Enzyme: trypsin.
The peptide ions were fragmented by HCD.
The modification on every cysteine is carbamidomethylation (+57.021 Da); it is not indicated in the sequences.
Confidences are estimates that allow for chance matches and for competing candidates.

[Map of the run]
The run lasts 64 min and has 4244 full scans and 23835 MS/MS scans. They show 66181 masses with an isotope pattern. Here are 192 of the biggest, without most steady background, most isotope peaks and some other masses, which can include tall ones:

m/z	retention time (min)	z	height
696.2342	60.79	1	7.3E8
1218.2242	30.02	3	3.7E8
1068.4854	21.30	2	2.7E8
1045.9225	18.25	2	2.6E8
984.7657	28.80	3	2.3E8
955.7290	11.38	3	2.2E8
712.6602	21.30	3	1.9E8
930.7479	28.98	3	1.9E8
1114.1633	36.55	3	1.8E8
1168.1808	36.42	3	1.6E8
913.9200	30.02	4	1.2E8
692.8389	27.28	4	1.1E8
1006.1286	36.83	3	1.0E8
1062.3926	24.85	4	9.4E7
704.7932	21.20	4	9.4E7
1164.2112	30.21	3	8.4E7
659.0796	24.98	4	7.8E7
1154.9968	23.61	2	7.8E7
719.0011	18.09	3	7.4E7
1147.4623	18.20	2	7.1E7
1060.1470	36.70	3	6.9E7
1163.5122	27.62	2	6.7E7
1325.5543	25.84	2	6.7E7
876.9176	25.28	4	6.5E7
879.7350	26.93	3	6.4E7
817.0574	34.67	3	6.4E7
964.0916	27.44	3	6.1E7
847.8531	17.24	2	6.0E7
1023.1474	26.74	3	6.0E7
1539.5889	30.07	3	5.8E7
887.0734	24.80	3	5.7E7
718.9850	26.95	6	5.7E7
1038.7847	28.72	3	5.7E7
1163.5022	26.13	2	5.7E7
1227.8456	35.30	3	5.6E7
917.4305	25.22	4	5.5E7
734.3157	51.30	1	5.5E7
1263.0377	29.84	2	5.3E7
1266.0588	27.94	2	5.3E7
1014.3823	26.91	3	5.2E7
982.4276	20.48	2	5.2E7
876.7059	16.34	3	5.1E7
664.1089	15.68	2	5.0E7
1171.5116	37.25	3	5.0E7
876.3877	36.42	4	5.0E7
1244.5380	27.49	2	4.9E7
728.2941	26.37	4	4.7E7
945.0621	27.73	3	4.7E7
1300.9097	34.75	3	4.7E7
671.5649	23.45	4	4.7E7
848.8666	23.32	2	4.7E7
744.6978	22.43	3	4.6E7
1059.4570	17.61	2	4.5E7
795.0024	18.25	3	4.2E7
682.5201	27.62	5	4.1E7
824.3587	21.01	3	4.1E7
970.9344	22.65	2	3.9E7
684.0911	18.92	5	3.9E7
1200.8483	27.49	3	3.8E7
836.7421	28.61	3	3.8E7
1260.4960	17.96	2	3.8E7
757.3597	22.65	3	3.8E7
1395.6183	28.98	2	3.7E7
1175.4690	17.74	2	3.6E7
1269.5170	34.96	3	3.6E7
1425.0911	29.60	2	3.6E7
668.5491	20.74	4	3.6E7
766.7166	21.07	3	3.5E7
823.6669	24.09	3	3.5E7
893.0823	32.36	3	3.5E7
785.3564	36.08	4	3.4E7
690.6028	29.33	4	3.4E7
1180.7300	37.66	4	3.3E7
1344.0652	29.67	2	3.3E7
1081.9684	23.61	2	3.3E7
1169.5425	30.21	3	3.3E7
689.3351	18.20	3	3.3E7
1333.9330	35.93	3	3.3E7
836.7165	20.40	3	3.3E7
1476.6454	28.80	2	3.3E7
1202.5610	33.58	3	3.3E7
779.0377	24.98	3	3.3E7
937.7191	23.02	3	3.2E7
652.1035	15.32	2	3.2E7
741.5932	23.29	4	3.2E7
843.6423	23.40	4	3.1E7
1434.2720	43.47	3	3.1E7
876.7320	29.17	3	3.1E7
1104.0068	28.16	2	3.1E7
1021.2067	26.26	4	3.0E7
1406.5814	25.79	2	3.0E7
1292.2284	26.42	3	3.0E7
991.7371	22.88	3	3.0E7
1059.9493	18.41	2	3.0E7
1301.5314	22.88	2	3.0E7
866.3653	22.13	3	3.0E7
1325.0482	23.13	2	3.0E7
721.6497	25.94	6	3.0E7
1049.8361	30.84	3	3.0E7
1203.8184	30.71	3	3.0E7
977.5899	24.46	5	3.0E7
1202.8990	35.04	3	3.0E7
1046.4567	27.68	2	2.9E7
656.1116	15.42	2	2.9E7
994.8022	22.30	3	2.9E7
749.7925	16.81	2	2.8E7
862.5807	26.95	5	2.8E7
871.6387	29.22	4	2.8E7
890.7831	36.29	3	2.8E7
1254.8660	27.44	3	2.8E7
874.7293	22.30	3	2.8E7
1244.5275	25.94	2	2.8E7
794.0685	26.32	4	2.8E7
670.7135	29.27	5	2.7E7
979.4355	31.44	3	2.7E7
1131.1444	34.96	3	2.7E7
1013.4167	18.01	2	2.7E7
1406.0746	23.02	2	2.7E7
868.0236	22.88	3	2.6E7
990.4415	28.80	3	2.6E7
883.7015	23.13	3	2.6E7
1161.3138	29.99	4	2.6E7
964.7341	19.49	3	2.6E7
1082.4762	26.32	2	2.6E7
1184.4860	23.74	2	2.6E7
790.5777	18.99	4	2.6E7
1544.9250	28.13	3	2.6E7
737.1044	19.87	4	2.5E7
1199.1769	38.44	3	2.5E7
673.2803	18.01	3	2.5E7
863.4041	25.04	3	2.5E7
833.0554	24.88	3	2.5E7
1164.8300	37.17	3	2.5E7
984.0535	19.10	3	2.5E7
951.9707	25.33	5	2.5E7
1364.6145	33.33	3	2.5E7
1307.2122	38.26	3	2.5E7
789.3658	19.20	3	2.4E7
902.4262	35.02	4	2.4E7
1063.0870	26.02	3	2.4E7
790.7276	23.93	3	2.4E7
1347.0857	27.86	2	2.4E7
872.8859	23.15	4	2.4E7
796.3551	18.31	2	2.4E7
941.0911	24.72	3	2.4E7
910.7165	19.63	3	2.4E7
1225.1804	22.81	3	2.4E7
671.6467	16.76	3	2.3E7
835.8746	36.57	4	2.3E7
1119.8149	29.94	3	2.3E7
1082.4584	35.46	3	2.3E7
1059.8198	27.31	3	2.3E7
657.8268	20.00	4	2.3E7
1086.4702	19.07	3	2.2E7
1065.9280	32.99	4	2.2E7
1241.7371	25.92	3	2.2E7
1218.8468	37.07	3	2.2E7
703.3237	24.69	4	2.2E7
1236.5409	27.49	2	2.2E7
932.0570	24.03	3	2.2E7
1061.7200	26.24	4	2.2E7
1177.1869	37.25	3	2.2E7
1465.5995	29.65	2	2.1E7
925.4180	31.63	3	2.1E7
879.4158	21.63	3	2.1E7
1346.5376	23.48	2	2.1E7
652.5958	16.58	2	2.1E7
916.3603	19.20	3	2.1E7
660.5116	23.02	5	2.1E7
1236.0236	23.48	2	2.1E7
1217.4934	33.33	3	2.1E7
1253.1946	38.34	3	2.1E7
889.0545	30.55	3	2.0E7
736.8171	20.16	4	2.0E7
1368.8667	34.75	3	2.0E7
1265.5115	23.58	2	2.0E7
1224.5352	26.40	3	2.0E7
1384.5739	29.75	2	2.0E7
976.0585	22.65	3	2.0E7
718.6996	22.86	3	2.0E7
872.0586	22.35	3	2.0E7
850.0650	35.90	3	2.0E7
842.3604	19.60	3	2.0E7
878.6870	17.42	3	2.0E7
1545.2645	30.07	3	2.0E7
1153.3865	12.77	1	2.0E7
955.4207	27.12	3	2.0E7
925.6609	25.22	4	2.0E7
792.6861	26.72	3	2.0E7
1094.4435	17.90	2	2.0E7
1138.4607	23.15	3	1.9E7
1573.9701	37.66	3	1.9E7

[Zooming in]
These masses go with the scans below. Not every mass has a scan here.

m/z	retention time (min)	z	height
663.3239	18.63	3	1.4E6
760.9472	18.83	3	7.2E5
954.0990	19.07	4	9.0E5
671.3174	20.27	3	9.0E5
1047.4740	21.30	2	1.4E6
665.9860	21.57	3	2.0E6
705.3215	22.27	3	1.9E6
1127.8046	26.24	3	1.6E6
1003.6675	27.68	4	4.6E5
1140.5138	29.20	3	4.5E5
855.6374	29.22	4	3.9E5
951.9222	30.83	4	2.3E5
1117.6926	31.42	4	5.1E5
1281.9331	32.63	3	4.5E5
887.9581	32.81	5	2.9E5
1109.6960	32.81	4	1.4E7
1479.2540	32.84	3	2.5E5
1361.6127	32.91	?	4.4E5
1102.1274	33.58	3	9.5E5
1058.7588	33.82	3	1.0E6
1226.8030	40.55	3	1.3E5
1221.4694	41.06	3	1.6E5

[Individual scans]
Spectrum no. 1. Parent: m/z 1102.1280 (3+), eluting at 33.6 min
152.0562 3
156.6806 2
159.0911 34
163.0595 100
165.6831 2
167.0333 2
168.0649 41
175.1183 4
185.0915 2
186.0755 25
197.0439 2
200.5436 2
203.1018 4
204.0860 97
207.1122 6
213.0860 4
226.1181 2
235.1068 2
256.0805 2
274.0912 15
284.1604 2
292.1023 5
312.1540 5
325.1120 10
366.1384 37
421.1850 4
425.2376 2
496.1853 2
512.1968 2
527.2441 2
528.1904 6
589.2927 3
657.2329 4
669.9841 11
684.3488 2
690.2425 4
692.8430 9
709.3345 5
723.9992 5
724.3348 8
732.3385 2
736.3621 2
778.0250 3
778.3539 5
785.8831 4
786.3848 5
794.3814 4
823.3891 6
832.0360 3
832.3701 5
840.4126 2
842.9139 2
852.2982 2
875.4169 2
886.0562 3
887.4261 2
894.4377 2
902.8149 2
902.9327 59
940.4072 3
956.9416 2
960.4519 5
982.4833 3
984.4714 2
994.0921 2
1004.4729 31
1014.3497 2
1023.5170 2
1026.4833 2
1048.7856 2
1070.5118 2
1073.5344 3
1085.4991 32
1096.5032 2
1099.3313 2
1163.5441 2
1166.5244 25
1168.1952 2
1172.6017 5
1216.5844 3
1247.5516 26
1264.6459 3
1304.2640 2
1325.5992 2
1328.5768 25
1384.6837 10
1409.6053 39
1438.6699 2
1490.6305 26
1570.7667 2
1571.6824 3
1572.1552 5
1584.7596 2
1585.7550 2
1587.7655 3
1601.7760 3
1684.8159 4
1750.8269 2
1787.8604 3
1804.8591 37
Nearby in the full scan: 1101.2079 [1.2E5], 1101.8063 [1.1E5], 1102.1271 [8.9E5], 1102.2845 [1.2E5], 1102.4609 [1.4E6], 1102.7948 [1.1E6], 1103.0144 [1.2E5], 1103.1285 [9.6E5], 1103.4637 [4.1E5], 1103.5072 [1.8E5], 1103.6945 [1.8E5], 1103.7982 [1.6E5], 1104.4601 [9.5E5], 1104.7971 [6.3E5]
Annotation:
y1 +R 175.1183
y11(2+) 684.3488
b2 +AY 235.1068
b3 +W 421.1850
b6 +PDV 732.3385
b8 +IH 982.4833
b10 +SF 1216.5844
a2 207.1122
ox HexNAc-2H2O 168.0649
ox HexNAc-H2O 186.0755
ox HexNAc 204.0860
ox HexHexNAc 366.1384
ox Hex2HexNAc 528.1904
Y2(3+) 669.9841
Y3(3+) 723.9992
Y4(3+) 778.0250
Y5(3+) 832.0360
Y1(2+) 902.9327
Y2(2+) 1004.4729
Y3(2+) 1085.4991
Y4(2+) 1166.5244
Y5(2+) 1247.5516
Y0 1601.7760
Y1 1804.8591
int PD-CO 185.0915
int PD 213.0860
int PDV 312.1540
int PDVI 425.2376
W immonium 159.0911
Y3(3+) iso1 724.3348
Y4(3+) iso1 778.3539
Y5(3+) iso1 832.3701
Rank 1: AYWPDVIHSFPNR carrying about 1703 Da of N-glycan of unsettled composition
ID confidence: 0.90

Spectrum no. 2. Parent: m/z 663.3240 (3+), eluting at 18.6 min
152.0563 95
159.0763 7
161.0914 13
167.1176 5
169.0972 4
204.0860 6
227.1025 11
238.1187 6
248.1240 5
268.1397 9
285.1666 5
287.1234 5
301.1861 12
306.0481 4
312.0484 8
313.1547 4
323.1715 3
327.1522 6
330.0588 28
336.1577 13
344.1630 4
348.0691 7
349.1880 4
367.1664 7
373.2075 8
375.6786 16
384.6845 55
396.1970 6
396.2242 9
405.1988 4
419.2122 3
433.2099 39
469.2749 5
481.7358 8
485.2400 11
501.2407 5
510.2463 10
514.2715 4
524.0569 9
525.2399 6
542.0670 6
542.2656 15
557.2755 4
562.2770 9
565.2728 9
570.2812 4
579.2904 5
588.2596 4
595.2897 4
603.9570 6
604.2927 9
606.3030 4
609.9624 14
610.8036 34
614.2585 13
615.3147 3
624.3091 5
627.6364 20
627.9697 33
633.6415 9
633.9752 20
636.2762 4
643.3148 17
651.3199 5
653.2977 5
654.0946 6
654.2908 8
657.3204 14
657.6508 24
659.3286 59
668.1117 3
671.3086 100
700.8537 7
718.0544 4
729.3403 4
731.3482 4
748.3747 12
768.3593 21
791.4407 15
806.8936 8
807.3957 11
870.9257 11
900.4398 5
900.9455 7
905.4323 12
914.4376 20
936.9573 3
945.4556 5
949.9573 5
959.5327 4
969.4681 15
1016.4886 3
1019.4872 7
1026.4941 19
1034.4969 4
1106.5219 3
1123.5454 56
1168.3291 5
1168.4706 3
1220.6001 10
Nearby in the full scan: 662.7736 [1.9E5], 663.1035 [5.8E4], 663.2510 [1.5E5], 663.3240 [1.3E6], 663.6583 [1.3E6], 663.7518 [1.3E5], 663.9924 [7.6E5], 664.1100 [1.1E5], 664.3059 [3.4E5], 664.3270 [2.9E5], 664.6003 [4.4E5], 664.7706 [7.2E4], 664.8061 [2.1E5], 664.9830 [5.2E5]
Annotation: none
Rank 1: no reliable match

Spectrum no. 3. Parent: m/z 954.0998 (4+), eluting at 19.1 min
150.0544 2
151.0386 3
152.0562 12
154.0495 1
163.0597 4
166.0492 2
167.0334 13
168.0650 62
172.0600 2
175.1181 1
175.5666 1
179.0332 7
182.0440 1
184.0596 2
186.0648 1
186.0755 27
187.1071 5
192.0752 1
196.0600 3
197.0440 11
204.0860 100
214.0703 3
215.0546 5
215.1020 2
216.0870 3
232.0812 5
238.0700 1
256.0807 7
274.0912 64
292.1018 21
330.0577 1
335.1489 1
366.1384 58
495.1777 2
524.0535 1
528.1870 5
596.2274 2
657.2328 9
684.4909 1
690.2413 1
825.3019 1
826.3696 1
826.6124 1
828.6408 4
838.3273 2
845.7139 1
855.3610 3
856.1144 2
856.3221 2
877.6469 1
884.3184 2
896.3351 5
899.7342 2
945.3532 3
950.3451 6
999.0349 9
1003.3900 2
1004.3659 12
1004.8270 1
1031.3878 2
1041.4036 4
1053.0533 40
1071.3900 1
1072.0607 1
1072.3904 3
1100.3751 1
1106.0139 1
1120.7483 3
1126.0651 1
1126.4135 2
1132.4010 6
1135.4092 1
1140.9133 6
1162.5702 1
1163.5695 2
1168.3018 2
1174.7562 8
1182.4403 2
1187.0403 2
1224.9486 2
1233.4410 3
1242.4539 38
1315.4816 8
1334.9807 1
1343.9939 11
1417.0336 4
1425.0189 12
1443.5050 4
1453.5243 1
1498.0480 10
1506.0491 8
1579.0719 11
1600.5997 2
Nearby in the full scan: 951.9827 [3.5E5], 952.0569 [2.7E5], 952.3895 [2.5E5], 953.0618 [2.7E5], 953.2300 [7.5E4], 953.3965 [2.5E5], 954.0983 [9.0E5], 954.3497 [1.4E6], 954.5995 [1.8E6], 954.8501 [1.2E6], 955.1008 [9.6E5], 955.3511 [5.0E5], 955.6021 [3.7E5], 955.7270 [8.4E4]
Annotation:
y1 +R 175.1181
y2 +C 335.1489
y3 +C 495.1777
y4 +T 596.2274
y6 +NQ 838.3273
b2 +DV 215.1020
b6 690.2413
b8 +GH 884.3184
b9 +F 1031.3878
b12 +CHD 1443.5050
a2 187.1071
a8 856.3221
a9 1003.3900
ox HexNAc-2H2O 168.0650
ox HexNAc-H2O 186.0755
ox HexNAc 204.0860
ox NeuAc-H2O 274.0912
ox NeuAc 292.1018
ox HexHexNAc 366.1384
ox Hex2HexNAc 528.1870
ox HexHexNAcNeuAc 657.2328
Y1(3+) 828.6408
Y2(3+) 896.3351
Y3(3+) 950.3451
Y4(3+) 1004.3659
Y0(2+) 1140.9133
Y1(2+) 1242.4539
Y1+Fuc(2+) 1315.4816
Y2(2+) 1343.9939
Y2+Fuc(2+) 1417.0336
Y3(2+) 1425.0189
Y4(2+) 1506.0491
Rank 1: DVECGEGHFCHDN[Glycan:HexNAc3Hex3Fuc1NeuAc1]QTCCR
ID confidence: 0.90

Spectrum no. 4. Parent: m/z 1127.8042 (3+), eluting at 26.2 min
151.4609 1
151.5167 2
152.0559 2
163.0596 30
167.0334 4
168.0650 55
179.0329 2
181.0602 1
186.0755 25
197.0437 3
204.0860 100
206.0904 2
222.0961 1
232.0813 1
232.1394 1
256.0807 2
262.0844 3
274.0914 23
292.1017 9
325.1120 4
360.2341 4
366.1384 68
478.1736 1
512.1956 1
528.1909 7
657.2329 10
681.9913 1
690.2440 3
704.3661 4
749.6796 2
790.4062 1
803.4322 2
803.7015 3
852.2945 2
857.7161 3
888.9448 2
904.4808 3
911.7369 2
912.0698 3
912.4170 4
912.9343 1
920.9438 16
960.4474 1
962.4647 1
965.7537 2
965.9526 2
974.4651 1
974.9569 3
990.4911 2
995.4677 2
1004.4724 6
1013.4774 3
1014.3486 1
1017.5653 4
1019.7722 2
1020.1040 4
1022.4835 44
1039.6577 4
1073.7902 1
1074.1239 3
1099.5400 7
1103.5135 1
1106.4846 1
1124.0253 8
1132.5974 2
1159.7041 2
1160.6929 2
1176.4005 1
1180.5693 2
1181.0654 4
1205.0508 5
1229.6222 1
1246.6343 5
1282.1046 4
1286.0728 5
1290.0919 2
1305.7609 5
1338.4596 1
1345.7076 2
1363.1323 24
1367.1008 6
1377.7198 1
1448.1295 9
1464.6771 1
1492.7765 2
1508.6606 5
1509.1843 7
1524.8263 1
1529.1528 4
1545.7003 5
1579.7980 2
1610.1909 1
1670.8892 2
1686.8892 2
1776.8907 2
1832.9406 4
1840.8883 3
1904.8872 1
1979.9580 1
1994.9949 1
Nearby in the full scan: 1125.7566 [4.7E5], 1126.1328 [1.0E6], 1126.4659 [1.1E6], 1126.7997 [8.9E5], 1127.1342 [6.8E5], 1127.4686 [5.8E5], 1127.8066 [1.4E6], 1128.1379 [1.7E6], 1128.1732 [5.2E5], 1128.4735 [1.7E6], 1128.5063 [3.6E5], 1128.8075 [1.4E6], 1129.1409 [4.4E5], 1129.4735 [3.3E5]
Annotation:
y3 +GRK 360.2341
y6 +TQD 704.3661
y7 +V 803.4322
y8 +T 904.4808
y9 +L 1017.5653
y10 +D 1132.5974
y11 +N 1246.6343
y12 +V 1345.7076
y13 +F 1492.7765
y14 +S 1579.7980
y14(2+) 790.4062
b2 +NM[Oxidation] 262.0844
b4-H2O 478.1736
ox HexNAc-2H2O 168.0650
ox HexNAc-H2O 186.0755
ox HexNAc 204.0860
ox HexHexNAc 366.1384
ox Hex2HexNAc 528.1909
Y1(3+) 681.9913
Y2(3+) 749.6796
Y3(3+) 803.7015
Y4(3+) 857.7161
Y5(3+) 911.7369
Y0(2+) 920.9438
Y1(2+) 1022.4835
Y2(2+) 1124.0253
Y3(2+) 1205.0508
Y4(2+) 1286.0728
Y5(2+) 1367.1008
Y0 1840.8883
Y5(3+) iso1 912.0698
Rank 1: NM[Oxidation]SFVNDLTVTQDGRK plus an N-glycan near 1541 Da; its composition is open
ID confidence: 0.90

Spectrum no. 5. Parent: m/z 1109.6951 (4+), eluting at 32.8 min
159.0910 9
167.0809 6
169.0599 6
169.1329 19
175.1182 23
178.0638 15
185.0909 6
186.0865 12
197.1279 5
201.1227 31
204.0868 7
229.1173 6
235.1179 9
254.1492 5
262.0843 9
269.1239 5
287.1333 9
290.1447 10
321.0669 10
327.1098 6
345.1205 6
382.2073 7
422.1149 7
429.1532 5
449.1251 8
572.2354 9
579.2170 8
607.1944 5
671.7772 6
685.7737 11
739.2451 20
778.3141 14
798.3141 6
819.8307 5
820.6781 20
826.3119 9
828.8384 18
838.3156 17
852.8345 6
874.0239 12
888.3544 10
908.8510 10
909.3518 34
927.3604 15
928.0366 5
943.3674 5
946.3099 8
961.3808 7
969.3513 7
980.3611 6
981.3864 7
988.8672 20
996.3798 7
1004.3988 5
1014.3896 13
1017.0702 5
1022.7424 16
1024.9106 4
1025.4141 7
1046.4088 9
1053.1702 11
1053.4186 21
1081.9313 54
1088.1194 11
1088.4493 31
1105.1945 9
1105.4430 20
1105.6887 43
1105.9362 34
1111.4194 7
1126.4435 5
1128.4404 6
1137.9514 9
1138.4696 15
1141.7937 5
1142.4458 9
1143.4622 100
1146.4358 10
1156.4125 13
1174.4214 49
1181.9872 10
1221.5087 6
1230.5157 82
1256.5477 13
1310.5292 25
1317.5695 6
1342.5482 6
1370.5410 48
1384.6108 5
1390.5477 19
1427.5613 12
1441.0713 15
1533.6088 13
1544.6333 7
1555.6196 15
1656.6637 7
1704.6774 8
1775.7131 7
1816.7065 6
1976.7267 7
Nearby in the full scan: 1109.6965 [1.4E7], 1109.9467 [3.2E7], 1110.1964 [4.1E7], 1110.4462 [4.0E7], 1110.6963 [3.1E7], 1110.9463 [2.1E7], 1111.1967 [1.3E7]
Annotation:
y1 +R 175.1182
y2 +D 290.1447
y4 +CE 579.2170
y5 +C 739.2451
y6 +V 838.3156
y7 +A 909.3518
y8 +H 1046.4088
y9 +P 1143.4622
y9(2+) 572.2354
y10 +L 1256.5477
y11 +Q 1384.6108
y12 +C 1544.6333
y13 +C 1704.6774
y13(2+) 852.8345
y14 +A 1775.7131
y14(2+) 888.3544
y15(2+) +W 981.3864
y16(2+) +S 1024.9106
y17(2+) +G 1053.4186
y18(2+) +G 1081.9313
y19(2+) +L 1138.4696
y20(2+) +S 1181.9872
y21(2+) +P 1230.5157
y21(3+) 820.6781
y22(2+) +C 1310.5292
y22(3+) 874.0239
y23(2+) +C 1390.5477
y24(2+) +T 1441.0713
y26(2+) +GQ 1533.6088
y26(3+) 1022.7424
y28(3+) +PV 1088.1194
b2 +DI 229.1173
b7 826.3119
b8 +T 927.3604
b9 +S 1014.3896
b10 +C 1174.4214
b12 +PV 1370.5410
b12(2+) 685.7737
b13 +G 1427.5613
b14 +Q 1555.6196
b14(2+) 778.3141
b15 +T 1656.6637
b15(2+) 828.8384
b16 +C 1816.7065
b16(2+) 908.8510
b17 +C 1976.7267
b17(2+) 988.8672
y9-NH3 1126.4435
y21-H2O(2+) 1221.5087
b9-H2O 996.3798
b10-H2O 1156.4125
b15-H2O(2+) 819.8307
b17-NH3(2+) 980.3611
b20-H2O(2+) 1128.4404
a2 201.1227
a7 798.3141
a12 1342.5482
precursor-H2O(4+) 1105.1945
precursor-NH3(4+) 1105.4430
int PS-H2O 167.0809
int PV-CO 169.1329
int PS 185.0909
int GQ 186.0865
int PV 197.1279
int PH 235.1179
int PVG 254.1492
int TC 262.0843
int GQT-H2O 269.1239
int GQT 287.1333
int CC 321.0669
int SCP-H2O 327.1098
int SCP 345.1205
int PVGQ 382.2073
int TCC 422.1149
int CCQ 449.1251
W immonium 159.0910
y16(2+) iso1 1025.4141
y28(3+) iso1 1088.4493
precursor-NH3(4+) iso1 1105.6887
precursor-NH3(4+) iso2 1105.9362
Rank 1: DIGCDQHTSCPVGQTCCPSLGGSWACCQLPHAVCCEDR
ID confidence: 0.99

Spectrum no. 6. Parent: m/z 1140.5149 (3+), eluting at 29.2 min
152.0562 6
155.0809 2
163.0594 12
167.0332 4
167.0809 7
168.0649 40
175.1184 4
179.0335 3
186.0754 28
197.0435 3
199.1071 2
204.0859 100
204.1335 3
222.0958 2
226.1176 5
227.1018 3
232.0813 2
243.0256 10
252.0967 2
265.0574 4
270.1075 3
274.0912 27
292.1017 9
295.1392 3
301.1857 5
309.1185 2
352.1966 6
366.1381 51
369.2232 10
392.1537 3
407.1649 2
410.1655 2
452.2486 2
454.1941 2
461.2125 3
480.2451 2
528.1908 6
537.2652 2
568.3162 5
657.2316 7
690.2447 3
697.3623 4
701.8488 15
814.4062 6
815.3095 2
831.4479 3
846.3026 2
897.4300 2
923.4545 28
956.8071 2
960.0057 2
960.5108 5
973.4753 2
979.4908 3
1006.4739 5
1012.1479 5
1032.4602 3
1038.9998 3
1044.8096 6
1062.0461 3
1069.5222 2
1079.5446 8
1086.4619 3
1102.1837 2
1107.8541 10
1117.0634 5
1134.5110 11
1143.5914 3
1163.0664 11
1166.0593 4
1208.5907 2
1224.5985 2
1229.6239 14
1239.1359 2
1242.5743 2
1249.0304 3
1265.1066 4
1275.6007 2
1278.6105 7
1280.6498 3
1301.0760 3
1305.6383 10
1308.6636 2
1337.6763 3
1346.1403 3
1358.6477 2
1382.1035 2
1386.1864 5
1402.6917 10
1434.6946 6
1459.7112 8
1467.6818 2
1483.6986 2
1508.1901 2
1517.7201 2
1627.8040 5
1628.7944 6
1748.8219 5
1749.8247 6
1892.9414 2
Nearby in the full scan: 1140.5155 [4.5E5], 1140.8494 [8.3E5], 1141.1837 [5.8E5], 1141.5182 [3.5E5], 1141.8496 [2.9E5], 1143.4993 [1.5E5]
Annotation:
y1 +R 175.1184
y3 +PP 369.2232
y5 +AQ 568.3162
y6 +E 697.3623
y8 +PE 923.4545
y10 +GV 1079.5446
y11 +E 1208.5907
y12 +P 1305.6383
y13 +P 1402.6917
y13(2+) 701.8488
y14 +G 1459.7112
y16 +PA 1627.8040
y16(2+) 814.4062
y22(2+) 1166.0593
y24(2+) +PQ 1278.6105
y28(2+) 1434.6946
y30(3+) +PS[Phospho] 1044.8096
b25(2+) 1249.0304
y3-NH3 352.1966
y19-H3PO4 1892.9414
y22-H3PO4(2+) 1117.0634
y24-H3PO4(2+) 1229.6239
y26-H3PO4(2+) 1308.6636
y30-H3PO4(2+) 1517.7201
b3-H2O 270.1075
b5-H3PO4 454.1941
b9-H2O 846.3026
precursor-H3PO4(3+) 1107.8541
precursor-H2O(3+) 1134.5110
int PAG 226.1176
int PPEGV 480.2451
y16 iso1 1628.7944
Rank 1: GTEPS[Phospho]PGGTPQPSRPVS[Phospho]PAGPPEGVPEEAQPPR
ID confidence: 0.85
Alternative assignments: GTEPS[Phospho]PGGTPQPS[Phospho]RPVSPAGPPEGVPEEAQPPR - 0.10
The peaks do not settle the modification site.

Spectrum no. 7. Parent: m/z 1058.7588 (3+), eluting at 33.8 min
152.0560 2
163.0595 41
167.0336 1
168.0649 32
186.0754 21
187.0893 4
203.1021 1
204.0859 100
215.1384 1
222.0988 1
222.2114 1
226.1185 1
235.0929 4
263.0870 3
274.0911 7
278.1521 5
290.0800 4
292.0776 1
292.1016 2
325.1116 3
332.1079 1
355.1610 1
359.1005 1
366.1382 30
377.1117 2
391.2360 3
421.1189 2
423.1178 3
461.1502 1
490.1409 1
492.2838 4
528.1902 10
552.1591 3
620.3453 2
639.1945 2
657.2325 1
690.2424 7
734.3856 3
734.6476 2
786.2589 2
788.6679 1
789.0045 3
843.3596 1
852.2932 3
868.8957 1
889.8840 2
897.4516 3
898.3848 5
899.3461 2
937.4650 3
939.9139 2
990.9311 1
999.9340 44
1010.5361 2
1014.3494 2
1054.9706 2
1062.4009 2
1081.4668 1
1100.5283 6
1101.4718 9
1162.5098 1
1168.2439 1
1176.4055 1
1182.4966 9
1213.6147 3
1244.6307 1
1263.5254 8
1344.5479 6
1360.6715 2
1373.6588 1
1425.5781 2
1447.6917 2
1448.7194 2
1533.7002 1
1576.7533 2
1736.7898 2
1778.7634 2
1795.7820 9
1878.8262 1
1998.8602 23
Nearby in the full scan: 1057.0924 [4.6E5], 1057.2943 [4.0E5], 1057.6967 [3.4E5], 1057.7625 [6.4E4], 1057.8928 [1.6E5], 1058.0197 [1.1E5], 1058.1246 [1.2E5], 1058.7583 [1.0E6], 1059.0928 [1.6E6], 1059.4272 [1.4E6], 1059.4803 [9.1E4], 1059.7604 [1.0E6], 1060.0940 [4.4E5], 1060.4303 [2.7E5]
Annotation:
y2 +MK 278.1521
y3 +L 391.2360
y4 +T 492.2838
y5 +Q 620.3453
y6 +N 734.3856
y7 +Y 897.4516
y8 +I 1010.5361
y10 +SF 1244.6307
y11 +E 1373.6588
y12 +C 1533.7002
b2 +MM 263.0870
b3 +C 423.1178
b4 +E 552.1591
b5 +S 639.1945
b6 +F 786.2589
b7 +I 899.3461
b8 +Y 1062.4009
a2 235.0929
ox HexNAc-2H2O 168.0649
ox HexNAc-H2O 186.0754
ox HexNAc 204.0859
ox HexHexNAc 366.1382
ox Hex2HexNAc 528.1902
Y2(3+) 734.6476
Y3(3+) 788.6679
Y0(2+) 898.3848
Y1(2+) 999.9340
Y2(2+) 1101.4718
Y3(2+) 1182.4966
Y4(2+) 1263.5254
Y5(2+) 1344.5479
Y0 1795.7820
Y1 1998.8602
int TL 215.1384
int CE 290.0800
int MC 292.0776
int CES-H2O 359.1005
int CES 377.1117
int MCE 421.1189
Y3(3+) iso1 789.0045
Rank 1: MMCESFIYNQTLMK carrying about 1378 Da of N-glycan of unsettled composition
ID confidence: 0.90

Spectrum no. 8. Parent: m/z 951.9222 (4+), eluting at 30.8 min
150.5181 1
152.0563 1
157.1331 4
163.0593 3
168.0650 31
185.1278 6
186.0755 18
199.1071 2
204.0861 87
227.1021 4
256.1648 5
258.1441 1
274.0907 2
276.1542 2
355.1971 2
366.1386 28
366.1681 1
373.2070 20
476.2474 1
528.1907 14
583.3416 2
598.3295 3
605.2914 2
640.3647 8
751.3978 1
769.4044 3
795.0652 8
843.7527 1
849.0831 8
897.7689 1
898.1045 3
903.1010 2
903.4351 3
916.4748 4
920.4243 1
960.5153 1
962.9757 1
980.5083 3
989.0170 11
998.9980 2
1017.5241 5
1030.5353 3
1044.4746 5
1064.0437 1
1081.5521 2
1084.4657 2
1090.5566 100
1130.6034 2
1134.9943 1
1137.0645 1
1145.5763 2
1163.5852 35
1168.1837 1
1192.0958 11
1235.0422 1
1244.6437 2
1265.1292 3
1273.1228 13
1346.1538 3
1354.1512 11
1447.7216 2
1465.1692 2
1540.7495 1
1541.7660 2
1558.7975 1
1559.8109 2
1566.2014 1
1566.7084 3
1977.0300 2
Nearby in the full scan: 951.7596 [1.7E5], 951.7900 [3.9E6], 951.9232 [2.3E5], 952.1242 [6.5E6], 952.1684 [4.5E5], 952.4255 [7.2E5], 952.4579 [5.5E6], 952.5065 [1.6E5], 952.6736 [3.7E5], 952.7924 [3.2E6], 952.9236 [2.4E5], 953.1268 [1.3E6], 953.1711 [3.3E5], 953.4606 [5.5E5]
Annotation:
y2 +EK 276.1542
y3 +P 373.2070
y5 +PL 583.3416
y6 +G 640.3647
y7 +E 769.4044
y8 +F 916.4748
y9 +T 1017.5241
y10 +L 1130.6034
y11 +N 1244.6437
y13(2+) +EK 751.3978
y14 +G 1558.7975
b2 +AL 185.1278
b3 +A 256.1648
b5 +YG 476.2474
b6 +E 605.2914
b9 +KNL 960.5153
y2-H2O 258.1441
y3-H2O 355.1971
y14-NH3 1541.7660
a2 157.1331
ox HexNAc-2H2O 168.0650
ox HexNAc-H2O 186.0755
ox HexNAc 204.0861
ox HexHexNAc 366.1386
ox Hex2HexNAc 528.1907
Y2(3+) 795.0652
Y3(3+) 849.0831
Y4(3+) 903.1010
Y0(2+) 989.0170
Y1(2+) 1090.5566
Y2(2+) 1192.0958
Y3(2+) 1273.1228
Y4(2+) 1354.1512
Y0 1977.0300
int PE-CO 199.1071
int PE 227.1021
Y4(3+) iso1 903.4351
y14 iso1 1559.8109
Rank 1: ALAYGEKNLTFEGPLPEK plus an N-glycan near 1826 Da; its composition is open, taking the precursor as the M+2 isotope peak
ID confidence: 0.90

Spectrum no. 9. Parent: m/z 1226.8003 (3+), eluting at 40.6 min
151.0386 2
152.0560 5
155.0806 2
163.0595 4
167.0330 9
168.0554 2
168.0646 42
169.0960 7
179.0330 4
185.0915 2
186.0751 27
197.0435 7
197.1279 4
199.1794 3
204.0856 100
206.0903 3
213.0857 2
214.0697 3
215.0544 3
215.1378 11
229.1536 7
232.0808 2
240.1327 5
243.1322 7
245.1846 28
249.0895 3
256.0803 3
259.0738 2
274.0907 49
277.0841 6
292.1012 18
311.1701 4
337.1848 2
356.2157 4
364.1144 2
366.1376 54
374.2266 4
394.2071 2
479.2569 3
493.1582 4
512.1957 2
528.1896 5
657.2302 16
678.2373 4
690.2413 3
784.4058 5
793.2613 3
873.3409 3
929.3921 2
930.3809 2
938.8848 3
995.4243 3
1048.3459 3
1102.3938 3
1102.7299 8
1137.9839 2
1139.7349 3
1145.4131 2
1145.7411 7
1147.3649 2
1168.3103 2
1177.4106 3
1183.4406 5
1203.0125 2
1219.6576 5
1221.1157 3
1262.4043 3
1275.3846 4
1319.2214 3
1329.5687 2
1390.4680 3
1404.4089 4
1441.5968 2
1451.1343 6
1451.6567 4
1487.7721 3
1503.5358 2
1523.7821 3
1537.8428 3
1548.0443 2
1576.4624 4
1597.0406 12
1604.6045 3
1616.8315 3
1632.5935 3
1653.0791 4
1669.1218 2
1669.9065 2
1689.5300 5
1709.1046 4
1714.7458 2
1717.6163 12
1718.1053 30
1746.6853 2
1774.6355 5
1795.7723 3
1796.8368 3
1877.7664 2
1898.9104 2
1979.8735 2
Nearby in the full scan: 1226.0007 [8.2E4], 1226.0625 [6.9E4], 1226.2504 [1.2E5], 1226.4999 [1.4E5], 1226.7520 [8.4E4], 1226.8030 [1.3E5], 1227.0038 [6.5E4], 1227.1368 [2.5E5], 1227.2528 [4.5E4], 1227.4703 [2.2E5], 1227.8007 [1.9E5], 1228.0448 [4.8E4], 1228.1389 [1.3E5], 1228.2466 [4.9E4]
Annotation:
y2 +LI 245.1846
y3 +E 374.2266
y16(2+) 938.8848
y17(2+) +L 995.4243
y20(2+) +GDL 1137.9839
b2 +M[Oxidation]E 277.0841
b3 +S 364.1144
b4 +E 493.1582
b7 +GGA 678.2373
b8 +D 793.2613
b13 1404.4089
b15 +GD 1576.4624
b16 +L 1689.5300
b30(2+) 1653.0791
b31(2+) +E 1717.6163
y3-H2O 356.2157
b2-CH4SO 213.0857
b2-H2O 259.0738
b11-H3PO4 1048.3459
b31-NH3(2+) 1709.1046
a2 249.0895
precursor-NH3(3+) 1221.1157
b31(2+) iso1 1718.1053
Rank 1: M[Oxidation]ESEGGADDS[Phospho]AEEGDLLDDDDNEDRGDDQLELI
ID confidence: 0.90

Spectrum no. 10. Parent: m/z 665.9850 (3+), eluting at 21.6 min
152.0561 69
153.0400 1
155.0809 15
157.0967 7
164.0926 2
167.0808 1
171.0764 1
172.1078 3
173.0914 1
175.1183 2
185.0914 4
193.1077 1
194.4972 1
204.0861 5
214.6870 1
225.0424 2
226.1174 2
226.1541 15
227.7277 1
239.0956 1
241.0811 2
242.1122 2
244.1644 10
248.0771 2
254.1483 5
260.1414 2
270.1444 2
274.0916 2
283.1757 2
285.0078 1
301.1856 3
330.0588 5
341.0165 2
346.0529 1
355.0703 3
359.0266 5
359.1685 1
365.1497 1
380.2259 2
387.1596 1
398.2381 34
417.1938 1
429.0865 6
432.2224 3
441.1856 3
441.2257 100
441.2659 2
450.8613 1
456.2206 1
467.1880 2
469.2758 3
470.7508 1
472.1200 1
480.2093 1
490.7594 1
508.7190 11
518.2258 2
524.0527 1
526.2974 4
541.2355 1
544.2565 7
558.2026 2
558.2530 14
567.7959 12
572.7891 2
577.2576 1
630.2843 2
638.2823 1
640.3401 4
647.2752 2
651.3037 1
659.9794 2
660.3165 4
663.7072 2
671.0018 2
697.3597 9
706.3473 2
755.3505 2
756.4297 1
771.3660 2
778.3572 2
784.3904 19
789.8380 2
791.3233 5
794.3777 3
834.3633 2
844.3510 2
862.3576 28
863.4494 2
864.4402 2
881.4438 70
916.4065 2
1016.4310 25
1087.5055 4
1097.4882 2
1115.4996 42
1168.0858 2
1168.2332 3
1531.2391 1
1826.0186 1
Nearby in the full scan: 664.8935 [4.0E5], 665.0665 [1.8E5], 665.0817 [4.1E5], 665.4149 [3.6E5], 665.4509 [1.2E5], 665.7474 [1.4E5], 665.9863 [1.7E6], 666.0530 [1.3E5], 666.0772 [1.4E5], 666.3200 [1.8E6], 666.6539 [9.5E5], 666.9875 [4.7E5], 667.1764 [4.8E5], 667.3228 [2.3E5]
Annotation:
y2 +PK 244.1644
y3 +G 301.1856
y4 +P 398.2381
y5 +A 469.2758
y6 +G 526.2974
y7 +N 640.3401
y8 +G 697.3597
y9 +S 784.3904
y10 +P 881.4438
y10(2+) 441.2257
y11(2+) +V 490.7594
y13(2+) +PG 567.7959
b2 +KM 260.1414
b4 +EE 518.2258
b7 +ESG 791.3233
b8 +A 862.3576
b9(2+) +P 480.2093
b10 +G 1016.4310
b10(2+) 508.7190
b11 +V 1115.4996
b11(2+) 558.2530
y2-H2O 226.1541
y3-H2O 283.1757
y4-H2O 380.2259
y10-H2O(2+) 432.2224
b7-H2O(2+) 387.1596
b8-H2O 844.3510
b11-H2O 1097.4882
b20-H2O(2+) 916.4065
a8 834.3633
a11 1087.5055
precursor-H2O(3+) 659.9794
int PG 155.0809
int GV 157.0967
int PS-H2O 167.0808
int PS 185.0914
int GAP 226.1174
int PSG 242.1122
int PGV 254.1483
precursor-H2O(3+) iso1 660.3165
Rank 1: KMEEESGAPGVPSGNGAPGPK
ID confidence: 0.99

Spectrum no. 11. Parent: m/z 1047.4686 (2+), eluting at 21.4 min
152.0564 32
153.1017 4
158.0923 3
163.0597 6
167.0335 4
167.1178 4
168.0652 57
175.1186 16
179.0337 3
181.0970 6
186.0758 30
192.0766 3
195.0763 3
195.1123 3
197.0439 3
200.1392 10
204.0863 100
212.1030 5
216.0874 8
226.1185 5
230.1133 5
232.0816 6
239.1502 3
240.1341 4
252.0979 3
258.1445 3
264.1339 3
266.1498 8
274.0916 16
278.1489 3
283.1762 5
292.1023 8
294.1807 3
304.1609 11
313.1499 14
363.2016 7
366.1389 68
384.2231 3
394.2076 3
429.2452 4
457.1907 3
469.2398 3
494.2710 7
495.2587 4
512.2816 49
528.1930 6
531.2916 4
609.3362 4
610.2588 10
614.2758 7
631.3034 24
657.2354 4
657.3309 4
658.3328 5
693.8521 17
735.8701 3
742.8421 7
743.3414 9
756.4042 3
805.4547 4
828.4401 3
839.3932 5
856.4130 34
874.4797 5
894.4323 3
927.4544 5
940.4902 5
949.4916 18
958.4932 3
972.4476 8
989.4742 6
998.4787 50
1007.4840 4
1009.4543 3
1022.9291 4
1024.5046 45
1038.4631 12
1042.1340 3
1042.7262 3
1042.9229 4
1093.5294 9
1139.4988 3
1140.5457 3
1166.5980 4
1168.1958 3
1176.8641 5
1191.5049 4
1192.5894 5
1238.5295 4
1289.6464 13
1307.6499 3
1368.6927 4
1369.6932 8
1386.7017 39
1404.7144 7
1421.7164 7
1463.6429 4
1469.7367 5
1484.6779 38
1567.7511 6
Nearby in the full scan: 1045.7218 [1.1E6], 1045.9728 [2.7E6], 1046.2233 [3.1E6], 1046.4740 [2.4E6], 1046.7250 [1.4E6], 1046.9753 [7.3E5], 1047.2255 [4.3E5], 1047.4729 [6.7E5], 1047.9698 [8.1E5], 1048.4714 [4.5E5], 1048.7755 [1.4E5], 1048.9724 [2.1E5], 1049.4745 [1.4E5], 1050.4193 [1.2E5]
Annotation:
y1 +R 175.1186
y2 +E 304.1609
y5 +PTE 631.3034
y7 +PQ 856.4130
y8 +A 927.4544
y9 +P 1024.5046
y10 +S[Phospho] 1191.5049
y13 +PPV 1484.6779
y13(2+) 742.8421
b2 +AK 200.1392
b4 +TQ 429.2452
b5 +T[Phospho] 610.2588
b11 1238.5295
b13 +PQ 1463.6429
y1-NH3 158.0923
y5-NH3 614.2758
y7-NH3 839.3932
y9-NH3 1007.4840
y10-H3PO4 1093.5294
y11-H3PO4 1192.5894
y12-H3PO4 1289.6464
y13-H3PO4 1386.7017
y13-H3PO4(2+) 693.8521
b3-H2O 283.1762
b5-H3PO4 512.2816
b6-H3PO4 609.3362
b8-H3PO4 805.4547
b9-H3PO4 972.4476
b11-H3PO4 1140.5457
precursor-H3PO4(2+) 998.4787
precursor-H2O(2+) 1038.4631
int PP-CO 167.1178
int PP 195.1123
int TQ-H2O 212.1030
int PQ 226.1185
int TQ 230.1133
int PAP 266.1498
int PPV 294.1807
int PAPQ 394.2076
int PTEE 457.1907
y13(2+) iso1 743.3414
Rank 1: AKTQT[Phospho]PPVS[Phospho]PAPQPTEER
ID confidence: 0.95
Alternative assignments: AKT[Phospho]QTPPVS[Phospho]PAPQPTEER - 0.05
The peaks do not settle the modification site.

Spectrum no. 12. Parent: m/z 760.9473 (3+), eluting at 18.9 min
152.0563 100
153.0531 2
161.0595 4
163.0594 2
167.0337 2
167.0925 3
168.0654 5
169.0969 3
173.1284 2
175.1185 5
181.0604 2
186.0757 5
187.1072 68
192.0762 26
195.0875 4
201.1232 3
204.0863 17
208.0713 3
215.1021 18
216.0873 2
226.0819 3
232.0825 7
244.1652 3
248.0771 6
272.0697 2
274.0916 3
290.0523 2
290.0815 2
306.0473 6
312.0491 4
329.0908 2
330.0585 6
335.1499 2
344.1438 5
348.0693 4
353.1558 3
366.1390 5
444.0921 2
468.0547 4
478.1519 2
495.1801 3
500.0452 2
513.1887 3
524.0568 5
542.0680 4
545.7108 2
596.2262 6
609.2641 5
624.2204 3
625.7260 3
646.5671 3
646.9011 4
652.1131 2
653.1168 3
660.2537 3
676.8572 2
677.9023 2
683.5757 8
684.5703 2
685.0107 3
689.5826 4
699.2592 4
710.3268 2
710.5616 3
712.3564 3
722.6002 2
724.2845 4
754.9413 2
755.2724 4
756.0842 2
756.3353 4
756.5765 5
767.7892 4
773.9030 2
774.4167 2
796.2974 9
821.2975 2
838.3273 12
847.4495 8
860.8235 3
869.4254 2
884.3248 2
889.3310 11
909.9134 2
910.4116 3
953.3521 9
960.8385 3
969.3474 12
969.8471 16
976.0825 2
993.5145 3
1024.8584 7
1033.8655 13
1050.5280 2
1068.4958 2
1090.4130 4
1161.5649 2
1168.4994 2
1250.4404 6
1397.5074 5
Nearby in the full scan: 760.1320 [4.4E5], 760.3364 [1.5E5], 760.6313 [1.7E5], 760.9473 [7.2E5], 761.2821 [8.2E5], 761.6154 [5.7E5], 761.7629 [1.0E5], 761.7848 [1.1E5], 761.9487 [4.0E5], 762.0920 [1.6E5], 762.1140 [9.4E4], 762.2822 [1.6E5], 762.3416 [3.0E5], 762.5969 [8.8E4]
Annotation:
y1 +R 175.1185
y2 +C 335.1499
y3 +C 495.1801
y4 +T 596.2262
y5 +Q 724.2845
y6 +N 838.3273
y7 +D 953.3521
y8 +H 1090.4130
y8(2+) 545.7108
y9 +C 1250.4404
y9(2+) 625.7260
y10 +F 1397.5074
y10(2+) 699.2592
y11(2+) +H 767.7892
y12(2+) +G 796.2974
y13(2+) +E 860.8235
y14(2+) +G 889.3310
y15(2+) +C 969.3474
y15(3+) 646.5671
y16(2+) +E 1033.8655
y16(3+) 689.5826
y17(3+) +V 722.6002
b2 +DV 215.1021
b3 +E 344.1438
b8 884.3248
y3-NH3 478.1519
y6-NH3 821.2975
y15-NH3(2+) 960.8385
y16-H2O(2+) 1024.8584
a2 187.1072
precursor-H2O(3+) 754.9413
precursor-NH3(3+) 755.2724
y15(3+) iso1 646.9011
y15(2+) iso1 969.8471
Rank 1: DVECGEGHFCHDNQTCCR
ID confidence: 0.99

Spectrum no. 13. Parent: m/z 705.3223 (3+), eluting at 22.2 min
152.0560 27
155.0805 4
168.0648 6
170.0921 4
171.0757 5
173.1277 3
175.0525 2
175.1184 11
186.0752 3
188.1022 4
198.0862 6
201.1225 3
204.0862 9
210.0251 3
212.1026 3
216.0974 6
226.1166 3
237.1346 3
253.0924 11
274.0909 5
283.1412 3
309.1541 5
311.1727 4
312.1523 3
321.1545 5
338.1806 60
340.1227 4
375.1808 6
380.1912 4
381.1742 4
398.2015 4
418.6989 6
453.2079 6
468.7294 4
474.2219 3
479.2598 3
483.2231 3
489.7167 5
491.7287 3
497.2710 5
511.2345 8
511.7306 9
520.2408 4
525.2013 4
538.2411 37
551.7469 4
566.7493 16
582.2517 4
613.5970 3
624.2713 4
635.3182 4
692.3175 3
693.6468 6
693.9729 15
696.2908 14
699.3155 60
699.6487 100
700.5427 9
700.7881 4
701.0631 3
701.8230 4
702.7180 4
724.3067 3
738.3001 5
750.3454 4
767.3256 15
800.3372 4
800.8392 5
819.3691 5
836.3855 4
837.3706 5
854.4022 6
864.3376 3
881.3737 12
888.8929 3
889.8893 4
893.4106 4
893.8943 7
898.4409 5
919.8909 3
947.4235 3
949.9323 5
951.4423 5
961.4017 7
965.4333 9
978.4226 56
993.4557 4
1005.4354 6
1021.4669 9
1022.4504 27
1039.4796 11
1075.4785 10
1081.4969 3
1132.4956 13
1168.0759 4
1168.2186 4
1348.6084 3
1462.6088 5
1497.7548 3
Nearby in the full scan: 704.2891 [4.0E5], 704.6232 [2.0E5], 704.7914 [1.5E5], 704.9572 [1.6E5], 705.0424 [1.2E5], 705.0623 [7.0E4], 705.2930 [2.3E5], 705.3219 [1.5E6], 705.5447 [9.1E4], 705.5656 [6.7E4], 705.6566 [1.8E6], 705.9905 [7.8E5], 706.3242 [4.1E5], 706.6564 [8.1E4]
Annotation:
y1 +R 175.1184
y2 +Y 338.1806
y3 +D 453.2079
y4 +E 582.2517
y5 +N 696.2908
y6 +A 767.3256
y7 +N 881.3737
y8 +P 978.4226
y8(2+) 489.7167
y9 +P 1075.4785
y9(2+) 538.2411
y10 +G 1132.4956
y10(2+) 566.7493
y13 +DSQ 1462.6088
y14(2+) +H 800.3372
y17(2+) +LSV 949.9323
y18(2+) +S 993.4557
b2 +QS 216.0974
b8 854.4022
b9(2+) +Q 491.7287
b10 +G 1039.4796
b10(2+) 520.2408
b17(2+) 888.8929
y2-NH3 321.1545
y7-NH3 864.3376
y8-NH3 961.4017
b2-H2O 198.0862
b3-H2O 311.1727
b3-NH3 312.1523
b4-H2O 398.2015
b5-H2O 497.2710
b6-NH3 635.3182
b7-NH3 750.3454
b7-H2O(2+) 375.1808
b8-H2O 836.3855
b8-NH3 837.3706
b8-H2O(2+) 418.6989
b9-NH3 965.4333
b9-NH3(2+) 483.2231
b10-H2O 1021.4669
b10-NH3 1022.4504
b10-H2O(2+) 511.2345
b10-NH3(2+) 511.7306
a2 188.1022
precursor-H2O(3+) 699.3155
precursor-NH3(3+) 699.6487
int GP 155.0805
int SL-CO 173.1277
int SL 201.1225
int PN 212.1026
int VH 237.1346
int HD 253.0924
int QGP 283.1412
int PPN 309.1541
int HDS 340.1227
int QGPP 380.1912
y14(2+) iso1 800.8392
Rank 1: QSLSVHDSQGPPNANEDYR
ID confidence: 0.99

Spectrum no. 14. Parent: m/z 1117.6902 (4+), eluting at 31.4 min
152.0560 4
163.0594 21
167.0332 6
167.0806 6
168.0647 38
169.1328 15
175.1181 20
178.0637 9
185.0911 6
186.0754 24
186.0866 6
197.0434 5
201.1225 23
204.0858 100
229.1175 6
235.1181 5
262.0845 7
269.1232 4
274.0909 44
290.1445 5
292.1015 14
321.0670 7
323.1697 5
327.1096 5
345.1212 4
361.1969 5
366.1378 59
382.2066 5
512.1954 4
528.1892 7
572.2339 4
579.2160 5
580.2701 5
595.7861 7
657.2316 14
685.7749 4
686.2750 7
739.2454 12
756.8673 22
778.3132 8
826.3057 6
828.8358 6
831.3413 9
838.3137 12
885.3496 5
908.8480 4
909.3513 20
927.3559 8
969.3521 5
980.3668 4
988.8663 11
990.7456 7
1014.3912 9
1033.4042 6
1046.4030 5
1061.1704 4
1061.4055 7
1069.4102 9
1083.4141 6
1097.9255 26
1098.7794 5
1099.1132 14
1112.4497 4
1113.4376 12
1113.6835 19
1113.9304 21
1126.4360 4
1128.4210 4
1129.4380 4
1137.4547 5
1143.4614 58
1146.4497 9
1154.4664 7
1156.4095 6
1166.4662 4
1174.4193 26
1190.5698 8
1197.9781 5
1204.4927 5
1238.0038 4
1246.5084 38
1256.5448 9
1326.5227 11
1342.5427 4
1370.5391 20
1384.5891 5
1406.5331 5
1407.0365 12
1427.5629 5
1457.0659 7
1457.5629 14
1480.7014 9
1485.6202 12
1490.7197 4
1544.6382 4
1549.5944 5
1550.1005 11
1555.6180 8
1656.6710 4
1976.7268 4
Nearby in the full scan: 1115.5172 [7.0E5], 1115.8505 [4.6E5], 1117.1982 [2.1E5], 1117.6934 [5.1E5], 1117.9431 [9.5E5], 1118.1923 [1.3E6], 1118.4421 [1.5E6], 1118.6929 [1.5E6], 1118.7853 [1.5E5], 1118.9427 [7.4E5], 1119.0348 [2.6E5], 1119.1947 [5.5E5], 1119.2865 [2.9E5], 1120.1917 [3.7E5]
Against scan 5, the neutral mass is about 31.98 Da heavier. Recurring here: that scan's y5, y6, y7, y8, y9, y9(2+), y10 and y12. Moved by the same mass, divided by the ion's charge: that scan's y17(2+) to 1069.4102, y18(2+) to 1097.9255, y19(2+) to 1154.4664, y20(2+) to 1197.9781, y21(2+) to 1246.5084.
Annotation:
y1 +R 175.1181
y2 +D 290.1445
y4 +CE 579.2160
y5 +C 739.2454
y6 +V 838.3137
y7 +A 909.3513
y8 +H 1046.4030
y9 +P 1143.4614
y9(2+) 572.2339
y10 +L 1256.5448
y12 +CQ 1544.6382
y17(2+) 1069.4102
y18(2+) +G 1097.9255
y19(2+) +L 1154.4664
y20(2+) +S 1197.9781
y21(2+) +P 1246.5084
y21(3+) 831.3413
y22(2+) +C 1326.5227
y23(2+) +C 1406.5331
y24(2+) +T 1457.0659
y26(2+) +GQ 1549.5944
y26(3+) 1033.4042
y28(3+) +PV 1098.7794
b2 +DI 229.1175
b7 826.3057
b8 +T 927.3559
b9 +S 1014.3912
b10 +C 1174.4193
b12 +PV 1370.5391
b12(2+) 685.7749
b13 +G 1427.5629
b14 +Q 1555.6180
b14(2+) 778.3132
b15 +T 1656.6710
b15(2+) 828.8358
b16(2+) +C 908.8480
b17 +C 1976.7268
b17(2+) 988.8663
b20(2+) +PSL 1137.4547
y9-NH3 1126.4360
b10-H2O 1156.4095
a2 201.1225
a12 1342.5427
precursor-NH3(4+) 1113.4376
int PS-H2O 167.0806
int PS 185.0911
int GQ 186.0866
int PH 235.1181
int TC 262.0845
int CC 321.0670
int SCP-H2O 327.1096
int SCP 345.1212
int PVGQ 382.2066
y28(3+) iso1 1099.1132
precursor-NH3(4+) iso1 1113.6835
precursor-NH3(4+) iso2 1113.9304
y23(2+) iso1 1407.0365
y24(2+) iso1 1457.5629
y26(2+) iso1 1550.1005
Rank 1: DIGCDQHTSCPVGQTCCPSLGGSW[Dioxidation]ACCQLPHAVCCEDR
ID confidence: 0.85

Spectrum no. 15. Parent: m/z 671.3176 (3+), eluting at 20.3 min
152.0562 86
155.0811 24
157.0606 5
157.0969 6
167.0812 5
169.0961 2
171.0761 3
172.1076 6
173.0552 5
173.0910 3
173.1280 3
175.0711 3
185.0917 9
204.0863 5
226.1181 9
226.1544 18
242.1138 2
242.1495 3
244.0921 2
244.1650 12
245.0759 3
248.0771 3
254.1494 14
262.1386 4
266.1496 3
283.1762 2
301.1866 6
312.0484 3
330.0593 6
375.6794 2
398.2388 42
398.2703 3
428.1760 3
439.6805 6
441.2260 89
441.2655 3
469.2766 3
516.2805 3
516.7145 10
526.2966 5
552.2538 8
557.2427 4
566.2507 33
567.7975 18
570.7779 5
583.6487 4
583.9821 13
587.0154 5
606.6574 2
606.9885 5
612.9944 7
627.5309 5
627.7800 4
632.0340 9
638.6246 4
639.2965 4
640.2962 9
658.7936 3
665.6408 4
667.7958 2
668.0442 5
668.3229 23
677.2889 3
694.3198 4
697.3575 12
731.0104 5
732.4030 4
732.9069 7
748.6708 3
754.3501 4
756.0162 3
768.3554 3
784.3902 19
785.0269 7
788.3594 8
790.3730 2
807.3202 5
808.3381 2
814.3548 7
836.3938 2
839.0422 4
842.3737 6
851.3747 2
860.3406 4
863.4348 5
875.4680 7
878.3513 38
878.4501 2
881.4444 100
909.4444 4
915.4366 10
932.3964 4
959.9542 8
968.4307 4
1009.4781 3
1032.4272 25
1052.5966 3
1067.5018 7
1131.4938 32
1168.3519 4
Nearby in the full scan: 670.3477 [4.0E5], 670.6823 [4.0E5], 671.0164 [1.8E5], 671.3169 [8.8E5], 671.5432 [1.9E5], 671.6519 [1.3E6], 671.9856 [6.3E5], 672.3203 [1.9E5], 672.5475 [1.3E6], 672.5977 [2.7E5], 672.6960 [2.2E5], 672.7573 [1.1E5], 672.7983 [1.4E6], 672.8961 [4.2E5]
Compared with scan 10, the neutral mass is about 16.00 Da heavier. The peaks in common include that scan's y4, y5, y6, y8, y9, y10, y10(2+) and y13(2+). Moved by the same mass, divided by the ion's charge: that scan's b7 to 807.3202, b8 to 878.3513, b10 to 1032.4272, b10(2+) to 516.7145, b11 to 1131.4938.
Annotation:
y2 +PK 244.1650
y3 +G 301.1866
y4 +P 398.2388
y5 +A 469.2766
y6 +G 526.2966
y8 +GN 697.3575
y9 +S 784.3902
y10 +P 881.4444
y10(2+) 441.2260
y13(2+) +PGV 567.7975
b7 807.3202
b8 +A 878.3513
b8(2+) 439.6805
b10 +PG 1032.4272
b10(2+) 516.7145
b11 +V 1131.4938
b11(2+) 566.2507
y2-H2O 226.1544
y3-H2O 283.1762
y10-H2O 863.4348
b8-CH4SO 814.3548
b8-H2O 860.3406
b10-CH4SO 968.4307
b11-CH4SO 1067.5018
b11-H2O(2+) 557.2427
precursor-NH3(3+) 665.6408
int PG 155.0811
int GV 157.0969
int PS-H2O 167.0812
int AP 169.0961
int PS 185.0917
int GAP 226.1181
int PSG 242.1138
int PGV 254.1494
Rank 1: KM[Oxidation]EEESGAPGVPSGNGAPGPK
ID confidence: 0.99

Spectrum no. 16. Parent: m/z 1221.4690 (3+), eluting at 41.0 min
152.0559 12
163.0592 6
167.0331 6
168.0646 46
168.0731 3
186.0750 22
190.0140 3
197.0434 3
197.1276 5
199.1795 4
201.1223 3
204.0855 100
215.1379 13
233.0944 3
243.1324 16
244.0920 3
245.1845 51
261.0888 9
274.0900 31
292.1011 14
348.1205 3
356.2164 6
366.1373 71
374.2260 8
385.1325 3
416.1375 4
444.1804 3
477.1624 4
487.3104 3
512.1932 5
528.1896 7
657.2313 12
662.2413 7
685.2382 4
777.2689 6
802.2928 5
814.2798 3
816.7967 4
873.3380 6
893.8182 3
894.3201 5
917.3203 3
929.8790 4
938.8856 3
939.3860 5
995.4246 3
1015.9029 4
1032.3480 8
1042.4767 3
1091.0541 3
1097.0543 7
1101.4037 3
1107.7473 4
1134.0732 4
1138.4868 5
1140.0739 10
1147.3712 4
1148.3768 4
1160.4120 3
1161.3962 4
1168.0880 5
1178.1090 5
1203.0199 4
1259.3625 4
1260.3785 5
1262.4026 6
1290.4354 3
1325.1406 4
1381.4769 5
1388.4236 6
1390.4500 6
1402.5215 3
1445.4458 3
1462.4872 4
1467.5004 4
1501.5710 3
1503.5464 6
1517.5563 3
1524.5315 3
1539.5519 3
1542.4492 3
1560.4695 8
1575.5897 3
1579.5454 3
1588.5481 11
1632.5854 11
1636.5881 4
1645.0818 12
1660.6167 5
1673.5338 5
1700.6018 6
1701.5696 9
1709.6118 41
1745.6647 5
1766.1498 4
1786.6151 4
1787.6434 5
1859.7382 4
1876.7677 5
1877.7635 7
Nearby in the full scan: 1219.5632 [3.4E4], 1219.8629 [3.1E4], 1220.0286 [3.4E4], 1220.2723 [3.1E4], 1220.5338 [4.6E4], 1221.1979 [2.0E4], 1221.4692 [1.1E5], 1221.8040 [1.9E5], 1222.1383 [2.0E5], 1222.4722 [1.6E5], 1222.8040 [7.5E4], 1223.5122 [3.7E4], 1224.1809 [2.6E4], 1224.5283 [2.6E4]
Against scan 9, the neutral mass is about 15.99 Da lighter. The peaks in common include that scan's y2, y3, y16(2+) and y17(2+). Moved by the same mass: that scan's b2 to 261.0888, b3 to 348.1205, b4 to 477.1624, b7 to 662.2413, b8 to 777.2689.
Annotation:
y2 +LI 245.1845
y3 +E 374.2260
y4 +L 487.3104
y16 1876.7677
y16(2+) 938.8856
y17(2+) +L 995.4246
b2 +ME 261.0888
b3 +S 348.1205
b4 +E 477.1624
b7 +GGA 662.2413
b8 +D 777.2689
b12 1259.3625
b13 +E 1388.4236
b14 +G 1445.4458
b15 +D 1560.4695
b16 +L 1673.5338
b17 +L 1786.6151
b28(2+) 1524.5315
b29(2+) +Q 1588.5481
b30(2+) +L 1645.0818
b31(2+) +E 1709.6118
b32(2+) +L 1766.1498
y3-H2O 356.2164
y16-NH3 1859.7382
y16-H2O(2+) 929.8790
b11-H3PO4 1032.3480
b12-H3PO4 1161.3962
b13-H3PO4 1290.4354
b15-H3PO4 1462.4872
b15-H2O 1542.4492
b16-H3PO4 1575.5897
b29-H3PO4(2+) 1539.5519
b29-H2O(2+) 1579.5454
b30-NH3(2+) 1636.5881
b31-H3PO4(2+) 1660.6167
b31-H2O(2+) 1700.6018
a2 233.0944
int EGG 244.0920
int GDDQ 416.1375
int DRGD 444.1804
y16(2+) iso1 939.3860
y16 iso1 1877.7635
Rank 1: MESEGGADDS[Phospho]AEEGDLLDDDDNEDRGDDQLELI
ID confidence: 0.99

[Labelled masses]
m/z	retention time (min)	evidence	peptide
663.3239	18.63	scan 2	no label
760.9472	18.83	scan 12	DVECGEGHFCHDNQTCCR
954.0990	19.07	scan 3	DVECGEGHFCHDN[Glycan:HexNAc3Hex3Fuc1NeuAc1]QTCCR
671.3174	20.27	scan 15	KM[Oxidation]EEESGAPGVPSGNGAPGPK
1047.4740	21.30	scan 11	AKTQT[Phospho]PPVS[Phospho]PAPQPTEER (site uncertain)
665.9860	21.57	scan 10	KMEEESGAPGVPSGNGAPGPK
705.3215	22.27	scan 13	QSLSVHDSQGPPNANEDYR
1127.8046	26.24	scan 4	NM[Oxidation]SFVNDLTVTQDGRK plus an N-glycan near 1541 Da; its composition is open
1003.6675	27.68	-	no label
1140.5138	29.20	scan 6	GTEPS[Phospho]PGGTPQPSRPVS[Phospho]PAGPPEGVPEEAQPPR (site uncertain)
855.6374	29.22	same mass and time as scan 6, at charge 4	GTEPS[Phospho]PGGTPQPSRPVS[Phospho]PAGPPEGVPEEAQPPR (site uncertain)
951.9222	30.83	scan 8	ALAYGEKNLTFEGPLPEK with an N-glycan of about 1826 Da, composition not settled, taking the precursor as the M+2 isotope peak
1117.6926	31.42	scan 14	DIGCDQHTSCPVGQTCCPSLGGSW[Dioxidation]ACCQLPHAVCCEDR
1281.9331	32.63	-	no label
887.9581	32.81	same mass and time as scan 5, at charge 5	DIGCDQHTSCPVGQTCCPSLGGSWACCQLPHAVCCEDR
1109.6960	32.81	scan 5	DIGCDQHTSCPVGQTCCPSLGGSWACCQLPHAVCCEDR
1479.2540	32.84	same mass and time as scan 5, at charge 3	DIGCDQHTSCPVGQTCCPSLGGSWACCQLPHAVCCEDR
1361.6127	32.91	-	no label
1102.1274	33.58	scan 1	AYWPDVIHSFPNR, glycosylated (about 1703 Da of glycan, composition uncertain)
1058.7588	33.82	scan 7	MMCESFIYNQTLMK plus an N-glycan near 1378 Da; its composition is open
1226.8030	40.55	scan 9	M[Oxidation]ESEGGADDS[Phospho]AEEGDLLDDDDNEDRGDDQLELI
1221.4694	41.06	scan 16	MESEGGADDS[Phospho]AEEGDLLDDDDNEDRGDDQLELI